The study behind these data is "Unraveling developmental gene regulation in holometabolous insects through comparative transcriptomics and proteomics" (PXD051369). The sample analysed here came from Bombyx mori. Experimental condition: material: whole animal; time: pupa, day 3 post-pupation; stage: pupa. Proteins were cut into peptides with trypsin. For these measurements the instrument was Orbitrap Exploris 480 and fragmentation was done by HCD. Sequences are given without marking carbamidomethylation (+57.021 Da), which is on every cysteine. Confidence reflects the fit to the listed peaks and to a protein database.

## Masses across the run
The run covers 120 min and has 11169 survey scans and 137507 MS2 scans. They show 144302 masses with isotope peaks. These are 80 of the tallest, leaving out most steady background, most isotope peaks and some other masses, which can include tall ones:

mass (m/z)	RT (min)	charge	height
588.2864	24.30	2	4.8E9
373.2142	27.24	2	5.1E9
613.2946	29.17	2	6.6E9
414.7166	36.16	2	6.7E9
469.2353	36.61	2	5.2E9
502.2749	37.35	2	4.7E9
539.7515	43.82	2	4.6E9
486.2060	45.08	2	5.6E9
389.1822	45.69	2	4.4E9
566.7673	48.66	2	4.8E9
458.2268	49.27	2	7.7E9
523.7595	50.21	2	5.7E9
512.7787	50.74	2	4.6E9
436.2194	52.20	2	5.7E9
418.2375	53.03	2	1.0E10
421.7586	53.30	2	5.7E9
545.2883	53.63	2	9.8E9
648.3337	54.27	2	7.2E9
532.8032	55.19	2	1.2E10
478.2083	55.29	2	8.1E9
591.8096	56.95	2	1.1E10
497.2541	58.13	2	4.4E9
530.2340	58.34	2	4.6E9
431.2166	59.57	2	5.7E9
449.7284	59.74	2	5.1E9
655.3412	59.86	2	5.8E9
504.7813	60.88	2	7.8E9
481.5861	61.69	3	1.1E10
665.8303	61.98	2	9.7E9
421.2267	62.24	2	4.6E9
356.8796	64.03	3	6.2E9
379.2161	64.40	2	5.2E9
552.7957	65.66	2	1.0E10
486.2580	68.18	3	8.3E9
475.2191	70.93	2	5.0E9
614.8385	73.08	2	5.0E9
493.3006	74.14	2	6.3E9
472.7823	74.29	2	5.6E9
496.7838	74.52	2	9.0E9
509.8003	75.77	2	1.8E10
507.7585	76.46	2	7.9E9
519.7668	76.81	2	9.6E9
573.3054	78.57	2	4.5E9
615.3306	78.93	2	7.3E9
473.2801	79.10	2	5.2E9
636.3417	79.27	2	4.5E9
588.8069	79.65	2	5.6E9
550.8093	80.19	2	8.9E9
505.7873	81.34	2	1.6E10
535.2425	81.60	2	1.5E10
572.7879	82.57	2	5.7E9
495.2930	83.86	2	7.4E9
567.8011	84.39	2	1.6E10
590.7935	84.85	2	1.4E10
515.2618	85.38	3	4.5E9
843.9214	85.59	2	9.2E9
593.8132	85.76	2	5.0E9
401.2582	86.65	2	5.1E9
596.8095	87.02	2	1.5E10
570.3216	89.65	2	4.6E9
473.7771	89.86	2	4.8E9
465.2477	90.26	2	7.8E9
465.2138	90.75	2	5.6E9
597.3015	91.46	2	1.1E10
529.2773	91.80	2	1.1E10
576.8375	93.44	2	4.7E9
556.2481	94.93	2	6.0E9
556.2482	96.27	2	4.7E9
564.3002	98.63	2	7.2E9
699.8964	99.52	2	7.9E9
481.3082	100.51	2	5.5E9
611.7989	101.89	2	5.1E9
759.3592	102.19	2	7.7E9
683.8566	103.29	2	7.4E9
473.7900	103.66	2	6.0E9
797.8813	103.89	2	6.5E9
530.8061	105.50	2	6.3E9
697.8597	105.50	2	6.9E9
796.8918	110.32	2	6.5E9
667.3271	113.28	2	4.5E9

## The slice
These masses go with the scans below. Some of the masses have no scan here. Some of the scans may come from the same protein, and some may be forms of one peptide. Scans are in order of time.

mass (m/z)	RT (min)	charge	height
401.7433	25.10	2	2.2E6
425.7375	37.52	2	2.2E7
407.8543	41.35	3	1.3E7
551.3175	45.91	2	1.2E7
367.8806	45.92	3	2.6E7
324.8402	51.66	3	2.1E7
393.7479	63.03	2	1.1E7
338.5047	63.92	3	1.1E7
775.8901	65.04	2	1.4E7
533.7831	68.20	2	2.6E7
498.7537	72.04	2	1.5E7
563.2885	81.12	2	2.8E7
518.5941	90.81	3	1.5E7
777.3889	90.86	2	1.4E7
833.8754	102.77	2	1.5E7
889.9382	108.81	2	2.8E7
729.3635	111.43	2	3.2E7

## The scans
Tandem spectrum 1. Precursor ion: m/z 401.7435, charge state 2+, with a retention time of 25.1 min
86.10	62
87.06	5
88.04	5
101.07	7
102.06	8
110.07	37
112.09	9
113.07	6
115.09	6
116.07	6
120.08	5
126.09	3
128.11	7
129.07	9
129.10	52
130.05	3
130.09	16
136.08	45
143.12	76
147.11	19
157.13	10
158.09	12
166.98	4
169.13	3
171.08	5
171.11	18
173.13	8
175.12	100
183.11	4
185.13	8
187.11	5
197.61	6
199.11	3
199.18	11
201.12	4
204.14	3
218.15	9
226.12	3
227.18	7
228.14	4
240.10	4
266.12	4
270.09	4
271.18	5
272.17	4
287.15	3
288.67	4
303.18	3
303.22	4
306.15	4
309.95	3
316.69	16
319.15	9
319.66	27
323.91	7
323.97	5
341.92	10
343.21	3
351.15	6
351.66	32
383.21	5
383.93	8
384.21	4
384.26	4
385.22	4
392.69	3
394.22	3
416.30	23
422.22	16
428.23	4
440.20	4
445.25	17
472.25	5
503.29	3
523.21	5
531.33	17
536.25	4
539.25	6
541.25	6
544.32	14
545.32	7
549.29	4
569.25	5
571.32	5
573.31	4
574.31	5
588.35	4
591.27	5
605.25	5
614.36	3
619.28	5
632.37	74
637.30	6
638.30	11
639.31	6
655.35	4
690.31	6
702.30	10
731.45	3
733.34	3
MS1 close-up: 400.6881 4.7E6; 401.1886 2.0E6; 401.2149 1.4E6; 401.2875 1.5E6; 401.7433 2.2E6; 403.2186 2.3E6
Fragment matches:
y1 +R: 175.12
y2 +K: 303.22
y3 +L: 416.30
y4 +D: 531.33
y5 +T: 632.37
y5 2+: 316.69
y6 +V: 731.45
b2 +AV: 171.11
y1-NH3: 158.09
y5-H2O: 614.36
a2: 143.12
immonium L/I: 86.10
immonium D: 88.04
immonium R-NH3: 112.09
Candidate: AVTDLKR - 95%
Source protein: leucine--tRNA ligase (A0A8R2M102)

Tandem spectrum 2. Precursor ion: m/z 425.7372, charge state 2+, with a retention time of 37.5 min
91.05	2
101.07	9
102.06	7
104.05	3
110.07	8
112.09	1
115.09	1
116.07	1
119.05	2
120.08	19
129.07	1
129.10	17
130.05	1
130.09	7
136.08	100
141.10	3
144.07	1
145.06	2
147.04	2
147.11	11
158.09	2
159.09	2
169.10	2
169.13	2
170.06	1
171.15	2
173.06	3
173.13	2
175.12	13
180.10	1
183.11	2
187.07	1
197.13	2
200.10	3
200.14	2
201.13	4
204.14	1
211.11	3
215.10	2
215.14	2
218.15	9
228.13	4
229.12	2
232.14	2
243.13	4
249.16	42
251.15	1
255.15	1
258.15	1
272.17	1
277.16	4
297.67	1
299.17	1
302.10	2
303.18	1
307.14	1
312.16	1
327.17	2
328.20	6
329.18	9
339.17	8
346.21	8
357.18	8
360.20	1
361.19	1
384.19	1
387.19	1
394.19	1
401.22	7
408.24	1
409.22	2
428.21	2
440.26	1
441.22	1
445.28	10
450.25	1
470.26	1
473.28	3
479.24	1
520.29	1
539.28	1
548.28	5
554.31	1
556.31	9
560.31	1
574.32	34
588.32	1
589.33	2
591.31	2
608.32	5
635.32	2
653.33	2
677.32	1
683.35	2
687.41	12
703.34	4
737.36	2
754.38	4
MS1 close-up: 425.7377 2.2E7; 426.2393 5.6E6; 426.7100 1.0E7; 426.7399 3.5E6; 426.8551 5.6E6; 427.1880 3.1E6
Fragment matches:
y1 +K: 147.11
y2 +A: 218.15
y3 +Q: 346.21
y4 +V: 445.28
y5 +E: 574.32
y6 +I: 687.41
b2 +YI: 277.16
y1-H2O: 129.10
y1-NH3: 130.09
y2-H2O: 200.14
y2-NH3: 201.13
y3-H2O: 328.20
y3-NH3: 329.18
y5-H2O: 556.31
a2: 249.16
int QA: 200.10
int EV-H2O: 211.11
int VQ: 228.13
int EV: 229.12
int IE: 243.13
int VQA: 299.17
int EVQ-H2O: 339.17
int EVQ: 357.18
int IEVQ: 470.26
immonium Q: 101.07
immonium E: 102.06
immonium Y: 136.08
Candidate: YIEVQAK - 99%
Source protein: leucine--tRNA ligase (A0A8R2M102)

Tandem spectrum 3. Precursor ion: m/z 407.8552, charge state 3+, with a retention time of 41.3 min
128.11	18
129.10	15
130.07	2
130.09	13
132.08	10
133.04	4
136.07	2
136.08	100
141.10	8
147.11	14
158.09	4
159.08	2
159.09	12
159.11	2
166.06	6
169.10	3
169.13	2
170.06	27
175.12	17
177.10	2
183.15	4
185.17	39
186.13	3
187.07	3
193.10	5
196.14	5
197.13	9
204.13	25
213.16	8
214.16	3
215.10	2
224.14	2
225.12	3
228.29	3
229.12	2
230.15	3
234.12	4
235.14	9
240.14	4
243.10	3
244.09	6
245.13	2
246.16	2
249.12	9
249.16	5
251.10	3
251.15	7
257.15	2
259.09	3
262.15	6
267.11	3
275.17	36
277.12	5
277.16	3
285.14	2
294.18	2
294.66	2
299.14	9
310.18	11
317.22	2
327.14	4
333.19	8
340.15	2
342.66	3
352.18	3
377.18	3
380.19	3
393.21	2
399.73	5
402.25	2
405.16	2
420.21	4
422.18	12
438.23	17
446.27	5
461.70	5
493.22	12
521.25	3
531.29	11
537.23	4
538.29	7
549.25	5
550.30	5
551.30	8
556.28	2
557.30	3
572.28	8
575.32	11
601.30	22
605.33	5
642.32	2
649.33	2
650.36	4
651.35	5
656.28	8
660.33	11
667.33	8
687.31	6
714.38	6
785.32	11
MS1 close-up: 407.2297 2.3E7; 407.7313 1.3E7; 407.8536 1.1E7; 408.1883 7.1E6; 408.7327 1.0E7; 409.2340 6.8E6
Fragment matches:
y1 +R: 175.12
y2 +S: 262.15
y3 +C: 422.18
y4 +A: 493.22
y5 +Y: 656.28
y6 +E: 785.32
y7 2+ +H: 461.70
y1-NH3: 158.09
y2-NH3: 245.13
y3-NH3: 405.16
int LHE: 380.19
immonium C(cam): 133.04
immonium Y: 136.08
immonium W: 159.09
Candidate: WLHEYACSR - 99%
Source protein: leucine--tRNA ligase (A0A8R2M102)

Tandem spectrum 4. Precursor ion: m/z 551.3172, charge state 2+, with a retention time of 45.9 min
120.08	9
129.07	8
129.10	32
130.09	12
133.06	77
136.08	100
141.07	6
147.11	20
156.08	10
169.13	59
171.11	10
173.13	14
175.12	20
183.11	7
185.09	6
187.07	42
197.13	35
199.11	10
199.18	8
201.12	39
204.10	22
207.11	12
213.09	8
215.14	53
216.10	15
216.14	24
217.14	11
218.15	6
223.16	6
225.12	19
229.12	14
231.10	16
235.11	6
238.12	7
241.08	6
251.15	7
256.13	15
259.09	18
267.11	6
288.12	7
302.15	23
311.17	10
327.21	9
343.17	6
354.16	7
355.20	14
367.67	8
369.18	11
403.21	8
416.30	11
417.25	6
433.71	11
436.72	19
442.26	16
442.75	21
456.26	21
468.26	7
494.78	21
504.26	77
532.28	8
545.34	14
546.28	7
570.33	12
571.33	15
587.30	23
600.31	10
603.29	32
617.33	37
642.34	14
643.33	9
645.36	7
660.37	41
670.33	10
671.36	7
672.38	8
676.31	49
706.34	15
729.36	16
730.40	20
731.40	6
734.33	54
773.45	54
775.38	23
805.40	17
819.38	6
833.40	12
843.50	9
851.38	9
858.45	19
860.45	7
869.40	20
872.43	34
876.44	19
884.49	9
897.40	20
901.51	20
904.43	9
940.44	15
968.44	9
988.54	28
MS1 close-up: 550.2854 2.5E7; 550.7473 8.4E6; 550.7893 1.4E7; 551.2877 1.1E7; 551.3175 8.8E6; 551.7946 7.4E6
Fragment matches:
y1 +K: 147.11
y3 +LR: 416.30
y4 +E: 545.34
y5 +D: 660.37
y6 +L: 773.45
y7 +Q: 901.51
y8 +S: 988.54
y8 2+: 494.78
b2 +LS: 201.12
y1-H2O: 129.10
y1-NH3: 130.09
y7-NH3: 884.49
y7-H2O 2+: 442.26
y7-NH3 2+: 442.75
b2-H2O: 183.11
b3-H2O: 311.17
a2: 173.13
Candidate: LSQLDELRK - 99%
Source protein: leucine--tRNA ligase (A0A8R2M102)

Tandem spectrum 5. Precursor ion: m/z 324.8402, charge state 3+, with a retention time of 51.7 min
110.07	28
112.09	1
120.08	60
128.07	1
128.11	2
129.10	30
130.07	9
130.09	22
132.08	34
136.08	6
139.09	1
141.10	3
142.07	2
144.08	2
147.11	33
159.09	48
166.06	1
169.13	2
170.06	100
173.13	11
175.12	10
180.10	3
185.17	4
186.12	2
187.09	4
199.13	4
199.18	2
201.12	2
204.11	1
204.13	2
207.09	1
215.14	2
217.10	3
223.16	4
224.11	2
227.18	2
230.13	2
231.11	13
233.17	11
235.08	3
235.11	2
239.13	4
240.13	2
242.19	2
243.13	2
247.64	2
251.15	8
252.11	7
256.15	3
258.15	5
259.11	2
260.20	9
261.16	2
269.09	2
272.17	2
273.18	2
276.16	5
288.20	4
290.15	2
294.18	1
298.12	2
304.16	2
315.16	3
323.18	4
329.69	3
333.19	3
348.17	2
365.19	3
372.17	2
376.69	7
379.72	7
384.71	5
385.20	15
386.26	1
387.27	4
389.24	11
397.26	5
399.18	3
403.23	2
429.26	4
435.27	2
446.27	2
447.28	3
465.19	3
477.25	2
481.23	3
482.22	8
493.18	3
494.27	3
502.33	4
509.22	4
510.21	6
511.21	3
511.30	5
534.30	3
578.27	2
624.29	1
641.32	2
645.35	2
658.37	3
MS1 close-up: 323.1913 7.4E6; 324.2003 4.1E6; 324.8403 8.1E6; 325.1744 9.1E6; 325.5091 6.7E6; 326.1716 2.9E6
Fragment matches:
y1 +K: 147.11
y2 +L: 260.20
y3 +H: 397.26
y3 2+: 199.13
y4 +N: 511.30
y4 2+: 256.15
y5 +F: 658.37
y5 2+: 329.69
y1-H2O: 129.10
y1-NH3: 130.09
y2-H2O: 242.19
y4-NH3: 494.27
y4-NH3 2+: 247.64
y6-NH3 2+: 385.20
b2-NH3: 298.12
int NHL: 365.19
int FNH: 399.18
immonium H: 110.07
immonium F: 120.08
immonium W: 159.09
Candidate: WQFNHLK - 99%
Source protein: leucine--tRNA ligase (A0A8R2M102)

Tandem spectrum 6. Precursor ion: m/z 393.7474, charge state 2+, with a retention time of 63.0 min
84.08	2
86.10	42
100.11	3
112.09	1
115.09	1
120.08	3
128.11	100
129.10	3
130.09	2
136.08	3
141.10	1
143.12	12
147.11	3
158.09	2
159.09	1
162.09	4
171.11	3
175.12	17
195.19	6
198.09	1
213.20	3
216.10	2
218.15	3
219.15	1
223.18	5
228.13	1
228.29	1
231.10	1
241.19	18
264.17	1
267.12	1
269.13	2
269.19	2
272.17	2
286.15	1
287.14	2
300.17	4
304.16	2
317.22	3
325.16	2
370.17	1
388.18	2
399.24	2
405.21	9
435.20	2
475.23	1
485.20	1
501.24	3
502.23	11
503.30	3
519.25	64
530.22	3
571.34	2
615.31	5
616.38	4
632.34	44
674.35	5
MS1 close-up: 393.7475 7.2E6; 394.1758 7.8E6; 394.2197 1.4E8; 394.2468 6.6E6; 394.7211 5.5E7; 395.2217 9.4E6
Fragment matches:
y1 +K: 147.11
y2 +A: 218.15
y3 +V: 317.22
y4 +W: 503.30
y5 +I: 616.38
b2 +AV: 171.11
y1-H2O: 129.10
y1-NH3: 130.09
a2: 143.12
immonium K-NH3: 84.08
immonium L/I: 86.10
immonium W: 159.09
Candidate: AVIWVAK - 75% or something else - 25%
Source protein: leucine--tRNA ligase (A0A8R2M102), if the peptide is right

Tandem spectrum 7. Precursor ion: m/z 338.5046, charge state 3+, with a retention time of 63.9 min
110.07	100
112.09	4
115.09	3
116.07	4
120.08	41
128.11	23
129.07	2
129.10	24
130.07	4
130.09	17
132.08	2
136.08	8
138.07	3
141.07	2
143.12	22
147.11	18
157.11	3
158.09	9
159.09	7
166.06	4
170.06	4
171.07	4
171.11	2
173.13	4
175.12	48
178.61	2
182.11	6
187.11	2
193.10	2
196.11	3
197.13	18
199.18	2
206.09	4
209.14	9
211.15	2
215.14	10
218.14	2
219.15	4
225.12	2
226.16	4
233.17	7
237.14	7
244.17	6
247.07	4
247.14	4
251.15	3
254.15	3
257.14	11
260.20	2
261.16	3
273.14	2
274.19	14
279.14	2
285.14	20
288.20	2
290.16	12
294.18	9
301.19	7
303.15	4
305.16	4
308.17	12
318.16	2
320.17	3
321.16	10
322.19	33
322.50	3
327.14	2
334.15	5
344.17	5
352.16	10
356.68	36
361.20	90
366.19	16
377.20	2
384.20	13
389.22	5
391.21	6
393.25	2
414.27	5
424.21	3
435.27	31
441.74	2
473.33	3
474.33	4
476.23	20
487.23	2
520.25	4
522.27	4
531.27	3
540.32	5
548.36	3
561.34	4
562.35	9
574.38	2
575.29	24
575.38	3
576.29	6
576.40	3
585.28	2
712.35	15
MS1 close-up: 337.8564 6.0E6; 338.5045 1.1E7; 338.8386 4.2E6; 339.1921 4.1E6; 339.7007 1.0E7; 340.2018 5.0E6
Fragment matches:
y1 +R: 175.12
y2 +W: 361.20
y3 +D: 476.23
y4 +V: 575.29
y5 +H: 712.35
y5 2+: 356.68
y7 2+ +GI: 441.74
y1-H2O: 157.11
y1-NH3: 158.09
y2-NH3: 344.17
int GIH: 308.17
int HVD: 352.16
immonium H: 110.07
immonium R-NH3: 112.09
immonium W: 159.09
Candidate: MGIHVDWR - 99%
Source protein: leucine--tRNA ligase (A0A8R2M102)

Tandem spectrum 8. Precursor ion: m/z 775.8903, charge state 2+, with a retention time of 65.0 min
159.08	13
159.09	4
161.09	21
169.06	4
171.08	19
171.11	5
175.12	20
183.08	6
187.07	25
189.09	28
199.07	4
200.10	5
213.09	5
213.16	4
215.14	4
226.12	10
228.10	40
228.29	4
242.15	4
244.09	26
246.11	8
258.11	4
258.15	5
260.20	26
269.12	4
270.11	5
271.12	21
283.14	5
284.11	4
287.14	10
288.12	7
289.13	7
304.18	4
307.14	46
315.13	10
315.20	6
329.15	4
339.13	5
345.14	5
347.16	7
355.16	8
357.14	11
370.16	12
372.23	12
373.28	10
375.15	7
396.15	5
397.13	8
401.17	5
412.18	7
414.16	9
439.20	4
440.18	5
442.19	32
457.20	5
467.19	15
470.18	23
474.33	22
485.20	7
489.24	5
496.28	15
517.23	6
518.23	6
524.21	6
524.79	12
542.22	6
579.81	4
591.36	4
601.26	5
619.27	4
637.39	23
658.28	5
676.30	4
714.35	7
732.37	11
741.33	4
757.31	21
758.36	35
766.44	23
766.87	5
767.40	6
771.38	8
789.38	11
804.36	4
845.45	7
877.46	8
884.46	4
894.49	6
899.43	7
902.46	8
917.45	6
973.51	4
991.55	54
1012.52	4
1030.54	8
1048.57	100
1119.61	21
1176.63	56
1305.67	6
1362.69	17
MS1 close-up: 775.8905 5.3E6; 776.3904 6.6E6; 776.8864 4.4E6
Fragment matches:
y2 +IK: 260.20
y3 +L: 373.28
y4 +T: 474.33
y5 +Y: 637.39
y6 +E: 766.44
y7 +Q: 894.49
y8 +P: 991.55
y8 2+: 496.28
y9 +G: 1048.57
y9 2+: 524.79
y10 +A: 1119.61
y11 +G: 1176.63
y12 +E: 1305.67
y13 +G: 1362.69
y14 2+ +T: 732.37
b2 +ST: 189.09
b3 +G: 246.11
b4 +E: 375.15
y11-H2O 2+: 579.81
b2-H2O: 171.08
b3-H2O: 228.10
b4-H2O: 357.14
b5-H2O: 414.16
b6-H2O: 485.20
b7-H2O: 542.22
a2: 161.09
a4: 347.16
int TG: 159.08
int GE-H2O: 169.06
int GE: 187.07
int TL: 215.14
int PQ: 226.12
int GEG: 244.09
int QE: 258.11
int TGE-H2O: 270.11
int GPQ: 283.14
int TGE: 288.12
int GEGA: 315.13
int PQE: 355.16
int GPQE: 412.18
int PQEY: 518.23
int PQEYT: 619.27
Candidate: STGEGAGPQEYTLIK - 99%
Source protein: leucine--tRNA ligase (A0A8R2M102)

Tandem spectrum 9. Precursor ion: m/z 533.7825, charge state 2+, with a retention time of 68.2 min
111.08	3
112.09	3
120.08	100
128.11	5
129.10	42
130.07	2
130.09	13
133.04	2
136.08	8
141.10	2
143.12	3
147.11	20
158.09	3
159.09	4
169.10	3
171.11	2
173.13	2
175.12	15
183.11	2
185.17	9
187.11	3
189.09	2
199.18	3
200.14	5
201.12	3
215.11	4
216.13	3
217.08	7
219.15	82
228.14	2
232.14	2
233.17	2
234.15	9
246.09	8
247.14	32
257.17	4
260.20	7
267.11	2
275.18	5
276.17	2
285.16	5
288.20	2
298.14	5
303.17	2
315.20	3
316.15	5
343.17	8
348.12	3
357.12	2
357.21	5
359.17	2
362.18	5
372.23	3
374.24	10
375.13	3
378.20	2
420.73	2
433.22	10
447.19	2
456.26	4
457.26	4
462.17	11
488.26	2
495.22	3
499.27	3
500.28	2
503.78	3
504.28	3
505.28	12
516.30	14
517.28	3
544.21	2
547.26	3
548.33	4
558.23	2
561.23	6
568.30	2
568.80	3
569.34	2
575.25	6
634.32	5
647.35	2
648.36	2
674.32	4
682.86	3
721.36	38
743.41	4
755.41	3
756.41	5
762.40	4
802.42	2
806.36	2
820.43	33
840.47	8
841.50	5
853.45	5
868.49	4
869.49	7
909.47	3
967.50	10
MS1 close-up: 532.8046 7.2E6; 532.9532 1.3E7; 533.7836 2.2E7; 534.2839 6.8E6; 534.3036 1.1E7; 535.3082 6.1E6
Fragment matches:
y1 +K: 147.11
y2 +I: 260.20
y3 +N: 374.24
y4 +M: 505.28
y5 +E: 634.32
y6 +S: 721.36
y7 +V: 820.43
y8 +F: 967.50
b2 +VF: 247.14
y1-H2O: 129.10
y1-NH3: 130.09
y3-NH3: 357.21
y4-NH3: 488.26
y7-H2O: 802.42
a2: 219.15
int VS-H2O: 169.10
int VS: 187.11
int SE-CO: 189.09
int NI-CO: 200.14
int SE: 217.08
int NI: 228.14
int MN: 246.09
int VSE-H2O: 298.14
int VSE: 316.15
int SEM: 348.12
int VSEM: 447.19
int SEMN: 462.17
immonium F: 120.08
Candidate: VFVSEMNIK - 99%
Source protein: leucine--tRNA ligase (A0A8R2M102)
Further peaks fit a co-eluting peptide: RADIIEGLHELDSK/3 at m/z 532.62, with y2 234.15, b3 343.17, b4 456.26, b5 569.34, b8 868.49

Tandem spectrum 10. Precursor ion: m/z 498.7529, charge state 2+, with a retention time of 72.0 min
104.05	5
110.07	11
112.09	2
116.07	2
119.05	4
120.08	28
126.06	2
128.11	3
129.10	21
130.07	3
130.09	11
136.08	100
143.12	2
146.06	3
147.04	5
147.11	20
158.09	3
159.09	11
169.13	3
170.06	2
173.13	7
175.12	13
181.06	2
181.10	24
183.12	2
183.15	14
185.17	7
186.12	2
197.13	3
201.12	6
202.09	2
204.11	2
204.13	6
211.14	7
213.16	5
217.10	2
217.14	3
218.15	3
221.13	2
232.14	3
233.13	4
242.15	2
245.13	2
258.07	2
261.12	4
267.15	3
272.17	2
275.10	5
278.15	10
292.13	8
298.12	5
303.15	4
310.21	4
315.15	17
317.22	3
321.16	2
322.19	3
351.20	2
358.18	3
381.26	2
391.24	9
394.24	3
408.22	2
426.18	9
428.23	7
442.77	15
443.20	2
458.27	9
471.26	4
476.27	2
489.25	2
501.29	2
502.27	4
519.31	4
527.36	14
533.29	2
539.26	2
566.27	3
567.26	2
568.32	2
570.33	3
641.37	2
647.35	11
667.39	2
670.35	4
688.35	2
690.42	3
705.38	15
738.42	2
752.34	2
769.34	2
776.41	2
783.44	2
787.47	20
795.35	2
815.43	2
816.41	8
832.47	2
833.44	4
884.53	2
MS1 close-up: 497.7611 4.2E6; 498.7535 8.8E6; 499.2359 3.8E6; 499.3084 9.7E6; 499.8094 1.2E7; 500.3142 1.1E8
Fragment matches:
y1 +K: 147.11
y2 +M: 278.15
y3 +I: 391.24
y5 +WQ: 705.38
y6 +Q: 833.44
b2 +YQ: 292.13
y1-H2O: 129.10
y1-NH3: 130.09
y2-NH3: 261.12
y4-H2O: 501.29
y4-NH3: 502.27
y5-NH3: 688.35
y6-NH3: 816.41
b2-NH3: 275.10
int WQI: 428.23
int QWQ: 443.20
immonium M: 104.05
immonium Y: 136.08
immonium W: 159.09
Candidate: YQWQIMK - 98%
Source protein: leucine--tRNA ligase (A0A8R2M102)
Further peaks fit a co-eluting peptide: LPPYPIVAK/2 at m/z 499.31, with b2 211.14, y2 218.15, y3 317.22, b4 471.26, y5 527.36, y6 690.42, y7 787.47, y8 884.53

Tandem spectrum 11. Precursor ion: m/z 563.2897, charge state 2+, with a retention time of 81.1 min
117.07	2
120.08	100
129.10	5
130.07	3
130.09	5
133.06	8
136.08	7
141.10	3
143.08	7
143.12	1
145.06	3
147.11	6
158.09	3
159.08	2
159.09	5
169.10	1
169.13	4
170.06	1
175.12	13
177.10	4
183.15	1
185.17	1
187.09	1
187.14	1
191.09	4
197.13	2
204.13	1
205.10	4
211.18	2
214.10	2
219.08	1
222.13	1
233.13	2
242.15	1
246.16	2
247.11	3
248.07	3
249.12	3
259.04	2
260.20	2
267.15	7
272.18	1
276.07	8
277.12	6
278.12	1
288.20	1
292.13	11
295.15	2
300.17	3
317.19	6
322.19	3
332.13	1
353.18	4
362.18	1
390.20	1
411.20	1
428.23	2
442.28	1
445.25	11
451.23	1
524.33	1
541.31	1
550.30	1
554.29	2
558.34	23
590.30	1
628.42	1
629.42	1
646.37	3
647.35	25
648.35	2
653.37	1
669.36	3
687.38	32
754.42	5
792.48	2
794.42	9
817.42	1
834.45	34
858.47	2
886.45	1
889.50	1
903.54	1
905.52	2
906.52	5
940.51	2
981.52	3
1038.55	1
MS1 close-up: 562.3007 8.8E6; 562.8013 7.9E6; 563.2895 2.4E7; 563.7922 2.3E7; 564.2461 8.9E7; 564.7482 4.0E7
Fragment matches:
y1 +R: 175.12
y2 +A: 246.16
y3 +A: 317.19
y4 +Q: 445.25
y5 +L: 558.34
y6 +E: 687.38
y7 +F: 834.45
y8 +F: 981.52
b2 +SG: 145.06
b3 +F: 292.13
y1-NH3: 158.09
y3-NH3: 300.17
y4-NH3: 428.23
y5-NH3: 541.31
y6-H2O: 669.36
y7-NH3: 817.42
a2: 117.07
int AA: 143.08
int GF-CO: 177.10
int GF: 205.10
int LQ: 242.15
int FE-CO: 249.12
int FF-CO: 267.15
int FE: 277.12
int FF: 295.15
int FEL: 390.20
immonium F: 120.08
Candidate: SGFFELQAAR - 99%
Source protein: leucine--tRNA ligase (A0A8R2M102)

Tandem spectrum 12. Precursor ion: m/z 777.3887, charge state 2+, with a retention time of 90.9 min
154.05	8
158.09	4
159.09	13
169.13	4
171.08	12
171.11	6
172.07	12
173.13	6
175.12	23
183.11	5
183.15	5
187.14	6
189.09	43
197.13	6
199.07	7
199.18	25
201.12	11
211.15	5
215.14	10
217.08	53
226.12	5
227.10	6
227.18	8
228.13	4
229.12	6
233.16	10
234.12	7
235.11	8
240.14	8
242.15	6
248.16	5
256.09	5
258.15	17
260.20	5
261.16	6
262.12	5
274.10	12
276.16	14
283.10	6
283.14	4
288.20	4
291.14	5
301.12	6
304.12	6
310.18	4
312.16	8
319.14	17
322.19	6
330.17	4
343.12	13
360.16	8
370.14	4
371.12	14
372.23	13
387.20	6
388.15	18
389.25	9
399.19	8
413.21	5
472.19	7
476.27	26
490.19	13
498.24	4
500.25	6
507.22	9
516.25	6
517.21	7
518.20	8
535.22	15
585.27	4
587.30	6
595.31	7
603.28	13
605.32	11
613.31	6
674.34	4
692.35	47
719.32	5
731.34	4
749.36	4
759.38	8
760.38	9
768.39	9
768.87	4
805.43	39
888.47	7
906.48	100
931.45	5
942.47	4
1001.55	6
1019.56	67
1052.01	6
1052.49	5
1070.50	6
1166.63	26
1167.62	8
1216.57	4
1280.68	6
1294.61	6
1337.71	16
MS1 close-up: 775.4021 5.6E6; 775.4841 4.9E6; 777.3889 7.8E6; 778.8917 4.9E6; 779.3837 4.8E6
Fragment matches:
y2 +EK: 276.16
y4 +SI: 476.27
y5 +E: 605.32
y6 +S: 692.35
y7 +L: 805.43
y8 +T: 906.48
y9 +L: 1019.56
y10 +F: 1166.63
y11 +N: 1280.68
y12 +G: 1337.71
b2 +SE: 217.08
b3 +G: 274.10
b4 +N: 388.15
b5 +F: 535.22
y2-H2O: 258.15
y8-H2O: 888.47
y9-H2O: 1001.55
b2-H2O: 199.07
b3-H2O: 256.09
b4-H2O: 370.14
b4-NH3: 371.12
b5-H2O: 517.21
b7-H2O: 731.34
b9-H2O: 931.45
a2: 189.09
a4: 360.16
a5: 507.22
parent-NH3 2+: 768.87
int GN: 172.07
int LS-CO: 173.13
int LS-H2O: 183.11
int LT-CO: 187.14
int LT-H2O: 197.13
int LS: 201.12
int LT: 215.14
int FL-CO: 233.16
int NF-CO: 234.12
int FL: 261.16
int NF: 262.12
int EGN-H2O: 283.10
int EGN: 301.12
int LSE-H2O: 312.16
int LSE: 330.17
Candidate: SEGNFLTLSESIEK - 99%
Source protein: leucine--tRNA ligase (A0A8R2M102)

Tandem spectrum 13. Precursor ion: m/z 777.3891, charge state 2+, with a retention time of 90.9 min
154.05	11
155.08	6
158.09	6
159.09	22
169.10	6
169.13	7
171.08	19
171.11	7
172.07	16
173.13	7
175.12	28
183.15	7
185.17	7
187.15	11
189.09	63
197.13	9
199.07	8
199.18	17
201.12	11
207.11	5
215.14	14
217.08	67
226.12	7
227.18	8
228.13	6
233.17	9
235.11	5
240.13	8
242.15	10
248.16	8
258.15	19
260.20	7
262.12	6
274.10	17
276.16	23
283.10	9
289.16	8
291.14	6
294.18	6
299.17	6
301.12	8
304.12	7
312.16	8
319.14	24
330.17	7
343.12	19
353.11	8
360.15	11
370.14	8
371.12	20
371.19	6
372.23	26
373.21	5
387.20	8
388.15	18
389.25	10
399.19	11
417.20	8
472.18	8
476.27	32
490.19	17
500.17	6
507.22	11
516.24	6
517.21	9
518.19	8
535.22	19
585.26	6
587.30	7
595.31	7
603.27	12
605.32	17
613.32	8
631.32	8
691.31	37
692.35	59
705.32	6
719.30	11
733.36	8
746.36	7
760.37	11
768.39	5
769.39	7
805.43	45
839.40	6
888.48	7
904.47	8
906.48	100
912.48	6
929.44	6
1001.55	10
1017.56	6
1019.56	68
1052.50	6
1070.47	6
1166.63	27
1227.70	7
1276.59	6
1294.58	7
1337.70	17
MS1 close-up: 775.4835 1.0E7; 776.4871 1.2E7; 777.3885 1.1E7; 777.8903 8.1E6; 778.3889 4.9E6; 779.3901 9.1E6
The same precursor as scan 12 and at about the same time. The peaks in common include that scan's y4, y5, y6, y7, y8, y9, y10 and y12.
Fragment matches:
y2 +EK: 276.16
y3 +I: 389.25
y4 +S: 476.27
y5 +E: 605.32
y6 +S: 692.35
y7 +L: 805.43
y8 +T: 906.48
y9 +L: 1019.56
y10 +F: 1166.63
y12 +GN: 1337.70
b2 +SE: 217.08
b3 +G: 274.10
b4 +N: 388.15
b5 +F: 535.22
y2-H2O: 258.15
y5-H2O: 587.30
y8-H2O: 888.48
y9-H2O: 1001.55
b2-H2O: 199.07
b4-H2O: 370.14
b4-NH3: 371.12
b5-H2O: 517.21
b5-NH3: 518.19
a2: 189.09
a4: 360.15
a5: 507.22
parent-H2O 2+: 768.39
int GN: 172.07
int LS-CO: 173.13
int LT-CO: 187.15
int LT-H2O: 197.13
int LS: 201.12
int LT: 215.14
int NF: 262.12
int EGN-H2O: 283.10
int EGN: 301.12
int SES: 304.12
int GNF: 319.14
int LSE: 330.17
int LSES: 417.20
Candidate: SEGNFLTLSESIEK - 99%
Source protein: leucine--tRNA ligase (A0A8R2M102)

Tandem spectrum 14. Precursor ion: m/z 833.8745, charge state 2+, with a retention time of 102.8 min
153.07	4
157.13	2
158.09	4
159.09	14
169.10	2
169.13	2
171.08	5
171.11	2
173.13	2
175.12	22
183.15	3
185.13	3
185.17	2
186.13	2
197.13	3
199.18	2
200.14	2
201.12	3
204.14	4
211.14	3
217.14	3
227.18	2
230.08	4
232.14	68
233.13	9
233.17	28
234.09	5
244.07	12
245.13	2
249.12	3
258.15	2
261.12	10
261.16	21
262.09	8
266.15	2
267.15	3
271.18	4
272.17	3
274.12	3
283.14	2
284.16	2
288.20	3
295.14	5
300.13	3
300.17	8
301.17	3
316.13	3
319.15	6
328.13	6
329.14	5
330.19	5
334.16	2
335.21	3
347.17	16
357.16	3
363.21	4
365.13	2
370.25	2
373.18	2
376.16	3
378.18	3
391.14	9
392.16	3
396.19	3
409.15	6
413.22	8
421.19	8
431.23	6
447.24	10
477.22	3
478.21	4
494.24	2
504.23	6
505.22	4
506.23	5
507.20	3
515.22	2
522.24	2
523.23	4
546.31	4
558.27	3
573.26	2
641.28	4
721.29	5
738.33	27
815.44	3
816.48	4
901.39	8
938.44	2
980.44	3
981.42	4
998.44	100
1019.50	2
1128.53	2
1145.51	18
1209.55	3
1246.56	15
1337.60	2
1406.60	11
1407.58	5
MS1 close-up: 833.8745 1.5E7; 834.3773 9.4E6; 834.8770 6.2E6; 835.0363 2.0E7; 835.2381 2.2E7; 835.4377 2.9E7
Fragment matches:
y1 +R: 175.12
y2 +G: 232.14
y3 +N(deam): 347.17
y4 +M: 478.21
y5 +Y: 641.28
y6 +P: 738.33
y7 +Y: 901.39
y8 +P: 998.44
y9 +F: 1145.51
y9 2+: 573.26
y10 +T: 1246.56
y11 +C: 1406.60
b2 +FL: 261.16
b3 +C: 421.19
b4 +T: 522.24
y1-NH3: 158.09
y8-NH3: 981.42
b4-H2O: 504.23
a2: 233.17
a4: 494.24
int FP-CO: 217.14
int PY-CO: 233.13
int CT-CO: 234.09
int CT-H2O: 244.07
int FP: 245.13
int TF: 249.12
int PY: 261.12
int CT: 262.09
int LC: 274.12
int CTF-H2O: 391.14
int CTF: 409.15
Candidate: FLCTFPYPYMN(deam)GR - 99%
Source protein: leucine--tRNA ligase (A0A8R2M102)

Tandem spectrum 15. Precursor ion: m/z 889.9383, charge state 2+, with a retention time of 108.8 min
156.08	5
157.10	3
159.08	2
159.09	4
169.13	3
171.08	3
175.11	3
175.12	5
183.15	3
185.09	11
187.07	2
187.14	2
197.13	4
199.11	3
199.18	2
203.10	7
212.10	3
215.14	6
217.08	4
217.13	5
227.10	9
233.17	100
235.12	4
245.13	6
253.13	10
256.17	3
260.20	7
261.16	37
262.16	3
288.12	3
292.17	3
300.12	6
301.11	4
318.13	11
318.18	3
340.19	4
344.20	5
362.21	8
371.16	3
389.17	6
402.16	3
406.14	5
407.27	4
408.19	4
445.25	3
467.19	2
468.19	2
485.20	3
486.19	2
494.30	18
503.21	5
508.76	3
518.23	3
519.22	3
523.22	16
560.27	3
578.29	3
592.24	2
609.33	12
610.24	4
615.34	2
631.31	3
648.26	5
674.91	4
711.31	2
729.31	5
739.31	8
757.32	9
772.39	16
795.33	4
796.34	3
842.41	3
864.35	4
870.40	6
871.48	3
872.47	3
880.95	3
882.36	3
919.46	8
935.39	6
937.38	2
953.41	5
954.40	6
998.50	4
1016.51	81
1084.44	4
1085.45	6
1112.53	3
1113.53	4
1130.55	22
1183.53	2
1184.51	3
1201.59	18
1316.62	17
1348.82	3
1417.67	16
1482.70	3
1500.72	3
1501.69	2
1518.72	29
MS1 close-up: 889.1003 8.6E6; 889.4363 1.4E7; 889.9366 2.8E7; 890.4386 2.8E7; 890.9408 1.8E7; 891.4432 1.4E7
Fragment matches:
y2 +IK: 260.20
y3 +F: 407.27
y4 +S: 494.30
y5 +D: 609.33
y6 +Y: 772.39
y7 +F: 919.46
y8 +P: 1016.51
y8 2+: 508.76
y9 +N: 1130.55
y10 +A: 1201.59
y11 +D: 1316.62
y12 +T: 1417.67
y13 +T: 1518.72
b2 +FI: 261.16
b3 +T: 362.21
b5 +TD: 578.29
y8-H2O: 998.50
y9-NH3: 1113.53
y13-H2O: 1500.72
b3-H2O: 344.20
b4-H2O: 445.25
b5-H2O: 560.27
b6-H2O: 631.31
b8-H2O: 842.41
a2: 233.17
int DA-CO: 159.08
int TT-CO: 175.11
int TT-H2O: 185.09
int DA: 187.07
int IT-CO: 187.14
int IT-H2O: 197.13
int TT: 203.10
int NP: 212.10
int IT: 215.14
int PF-CO: 217.13
int PF: 245.13
int TDA: 288.12
int TTD-H2O: 300.12
int DAN: 301.11
int TTD: 318.13
int TTDA: 389.17
int TDAN: 402.16
int PFY: 408.19
int PFYD: 523.22
int PFYDSF: 757.32
Candidate: FITTDANPFYDSFIK - 99%
Source protein: leucine--tRNA ligase (A0A8R2M102)

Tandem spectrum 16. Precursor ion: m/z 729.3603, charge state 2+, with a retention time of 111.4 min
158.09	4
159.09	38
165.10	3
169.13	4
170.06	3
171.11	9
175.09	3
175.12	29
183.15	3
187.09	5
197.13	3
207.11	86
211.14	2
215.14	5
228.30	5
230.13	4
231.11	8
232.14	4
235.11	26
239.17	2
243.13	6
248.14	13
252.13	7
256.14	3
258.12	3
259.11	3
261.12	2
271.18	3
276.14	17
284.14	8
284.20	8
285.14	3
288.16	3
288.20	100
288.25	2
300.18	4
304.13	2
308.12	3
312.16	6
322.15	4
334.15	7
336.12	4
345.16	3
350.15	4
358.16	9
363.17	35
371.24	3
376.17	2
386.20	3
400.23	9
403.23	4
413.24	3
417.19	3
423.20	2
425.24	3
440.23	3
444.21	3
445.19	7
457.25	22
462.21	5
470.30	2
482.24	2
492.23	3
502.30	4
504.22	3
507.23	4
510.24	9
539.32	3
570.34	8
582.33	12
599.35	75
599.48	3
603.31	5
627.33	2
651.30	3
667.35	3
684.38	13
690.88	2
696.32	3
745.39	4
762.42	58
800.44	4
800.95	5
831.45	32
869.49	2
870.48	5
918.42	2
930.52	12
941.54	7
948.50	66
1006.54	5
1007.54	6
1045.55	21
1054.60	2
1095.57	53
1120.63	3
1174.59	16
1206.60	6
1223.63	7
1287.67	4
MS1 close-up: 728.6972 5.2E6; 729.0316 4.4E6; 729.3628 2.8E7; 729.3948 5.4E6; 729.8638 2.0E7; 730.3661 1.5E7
Fragment matches:
y1 +R: 175.12
y2 +L: 288.20
y3 +D: 403.23
y4 +V: 502.30
y5 +P: 599.35
y5 2+: 300.18
y6 +Y: 762.42
y7 +W: 948.50
y8 +F: 1095.57
y9 +Q: 1223.63
b2 +SF: 235.11
b3 +Q: 363.17
b4 +F: 510.24
b5 +W: 696.32
y1-NH3: 158.09
y2-NH3: 271.18
y3-NH3: 386.20
y5-NH3: 582.33
y6-NH3: 745.39
y9-NH3: 1206.60
y9-H2O 2+: 603.31
b3-H2O: 345.16
b4-H2O: 492.23
a2: 207.11
a4: 482.24
int PV-CO: 169.13
int PV: 197.13
int FQ-CO: 248.14
int YP: 261.12
int FQ: 276.14
int PVD: 312.16
int WY-CO: 322.15
int FW: 334.15
int WY: 350.15
int FQF: 423.20
int PVDL: 425.24
int QFW: 462.21
immonium W: 159.09
Candidate: SFQFWYPVDLR - 90%
Source protein: leucine--tRNA ligase (A0A8R2M102)

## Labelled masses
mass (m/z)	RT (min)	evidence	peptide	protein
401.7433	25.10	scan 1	AVTDLKR	leucine--tRNA ligase (A0A8R2M102)
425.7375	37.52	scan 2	YIEVQAK	leucine--tRNA ligase (A0A8R2M102)
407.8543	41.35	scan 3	WLHEYACSR	leucine--tRNA ligase (A0A8R2M102)
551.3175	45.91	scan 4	LSQLDELRK	leucine--tRNA ligase (A0A8R2M102)
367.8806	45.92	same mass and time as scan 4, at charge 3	LSQLDELRK	leucine--tRNA ligase (A0A8R2M102)
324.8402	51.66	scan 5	WQFNHLK	leucine--tRNA ligase (A0A8R2M102)
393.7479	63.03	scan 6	AVIWVAK (uncertain)	leucine--tRNA ligase (A0A8R2M102), if the peptide is right
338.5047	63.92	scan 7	MGIHVDWR	leucine--tRNA ligase (A0A8R2M102)
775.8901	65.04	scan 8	STGEGAGPQEYTLIK	leucine--tRNA ligase (A0A8R2M102)
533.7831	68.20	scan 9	VFVSEMNIK	leucine--tRNA ligase (A0A8R2M102)
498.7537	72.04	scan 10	YQWQIMK	leucine--tRNA ligase (A0A8R2M102)
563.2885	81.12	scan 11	SGFFELQAAR	leucine--tRNA ligase (A0A8R2M102)
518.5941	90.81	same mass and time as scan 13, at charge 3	SEGNFLTLSESIEK	leucine--tRNA ligase (A0A8R2M102)
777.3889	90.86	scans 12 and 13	SEGNFLTLSESIEK	leucine--tRNA ligase (A0A8R2M102)
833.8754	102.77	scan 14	FLCTFPYPYMN(deam)GR	leucine--tRNA ligase (A0A8R2M102)
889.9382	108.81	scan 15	FITTDANPFYDSFIK	leucine--tRNA ligase (A0A8R2M102)
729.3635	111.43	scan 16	SFQFWYPVDLR	leucine--tRNA ligase (A0A8R2M102)

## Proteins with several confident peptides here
- Scans 1, 2, 3, 4, 5, 7, 8, 9, 10, 11, 12, 13, 14, 15 and 16: 14 peptides of leucine--tRNA ligase (A0A8R2M102). These scans cover residues 45-57, 151-157, 183-197, 200-221, 249-263, 562-570, 657-667, 716-729, 791-799, 818-827, 847-853 and 971-979 of its 1174 residues. Scan 6 may belong here too.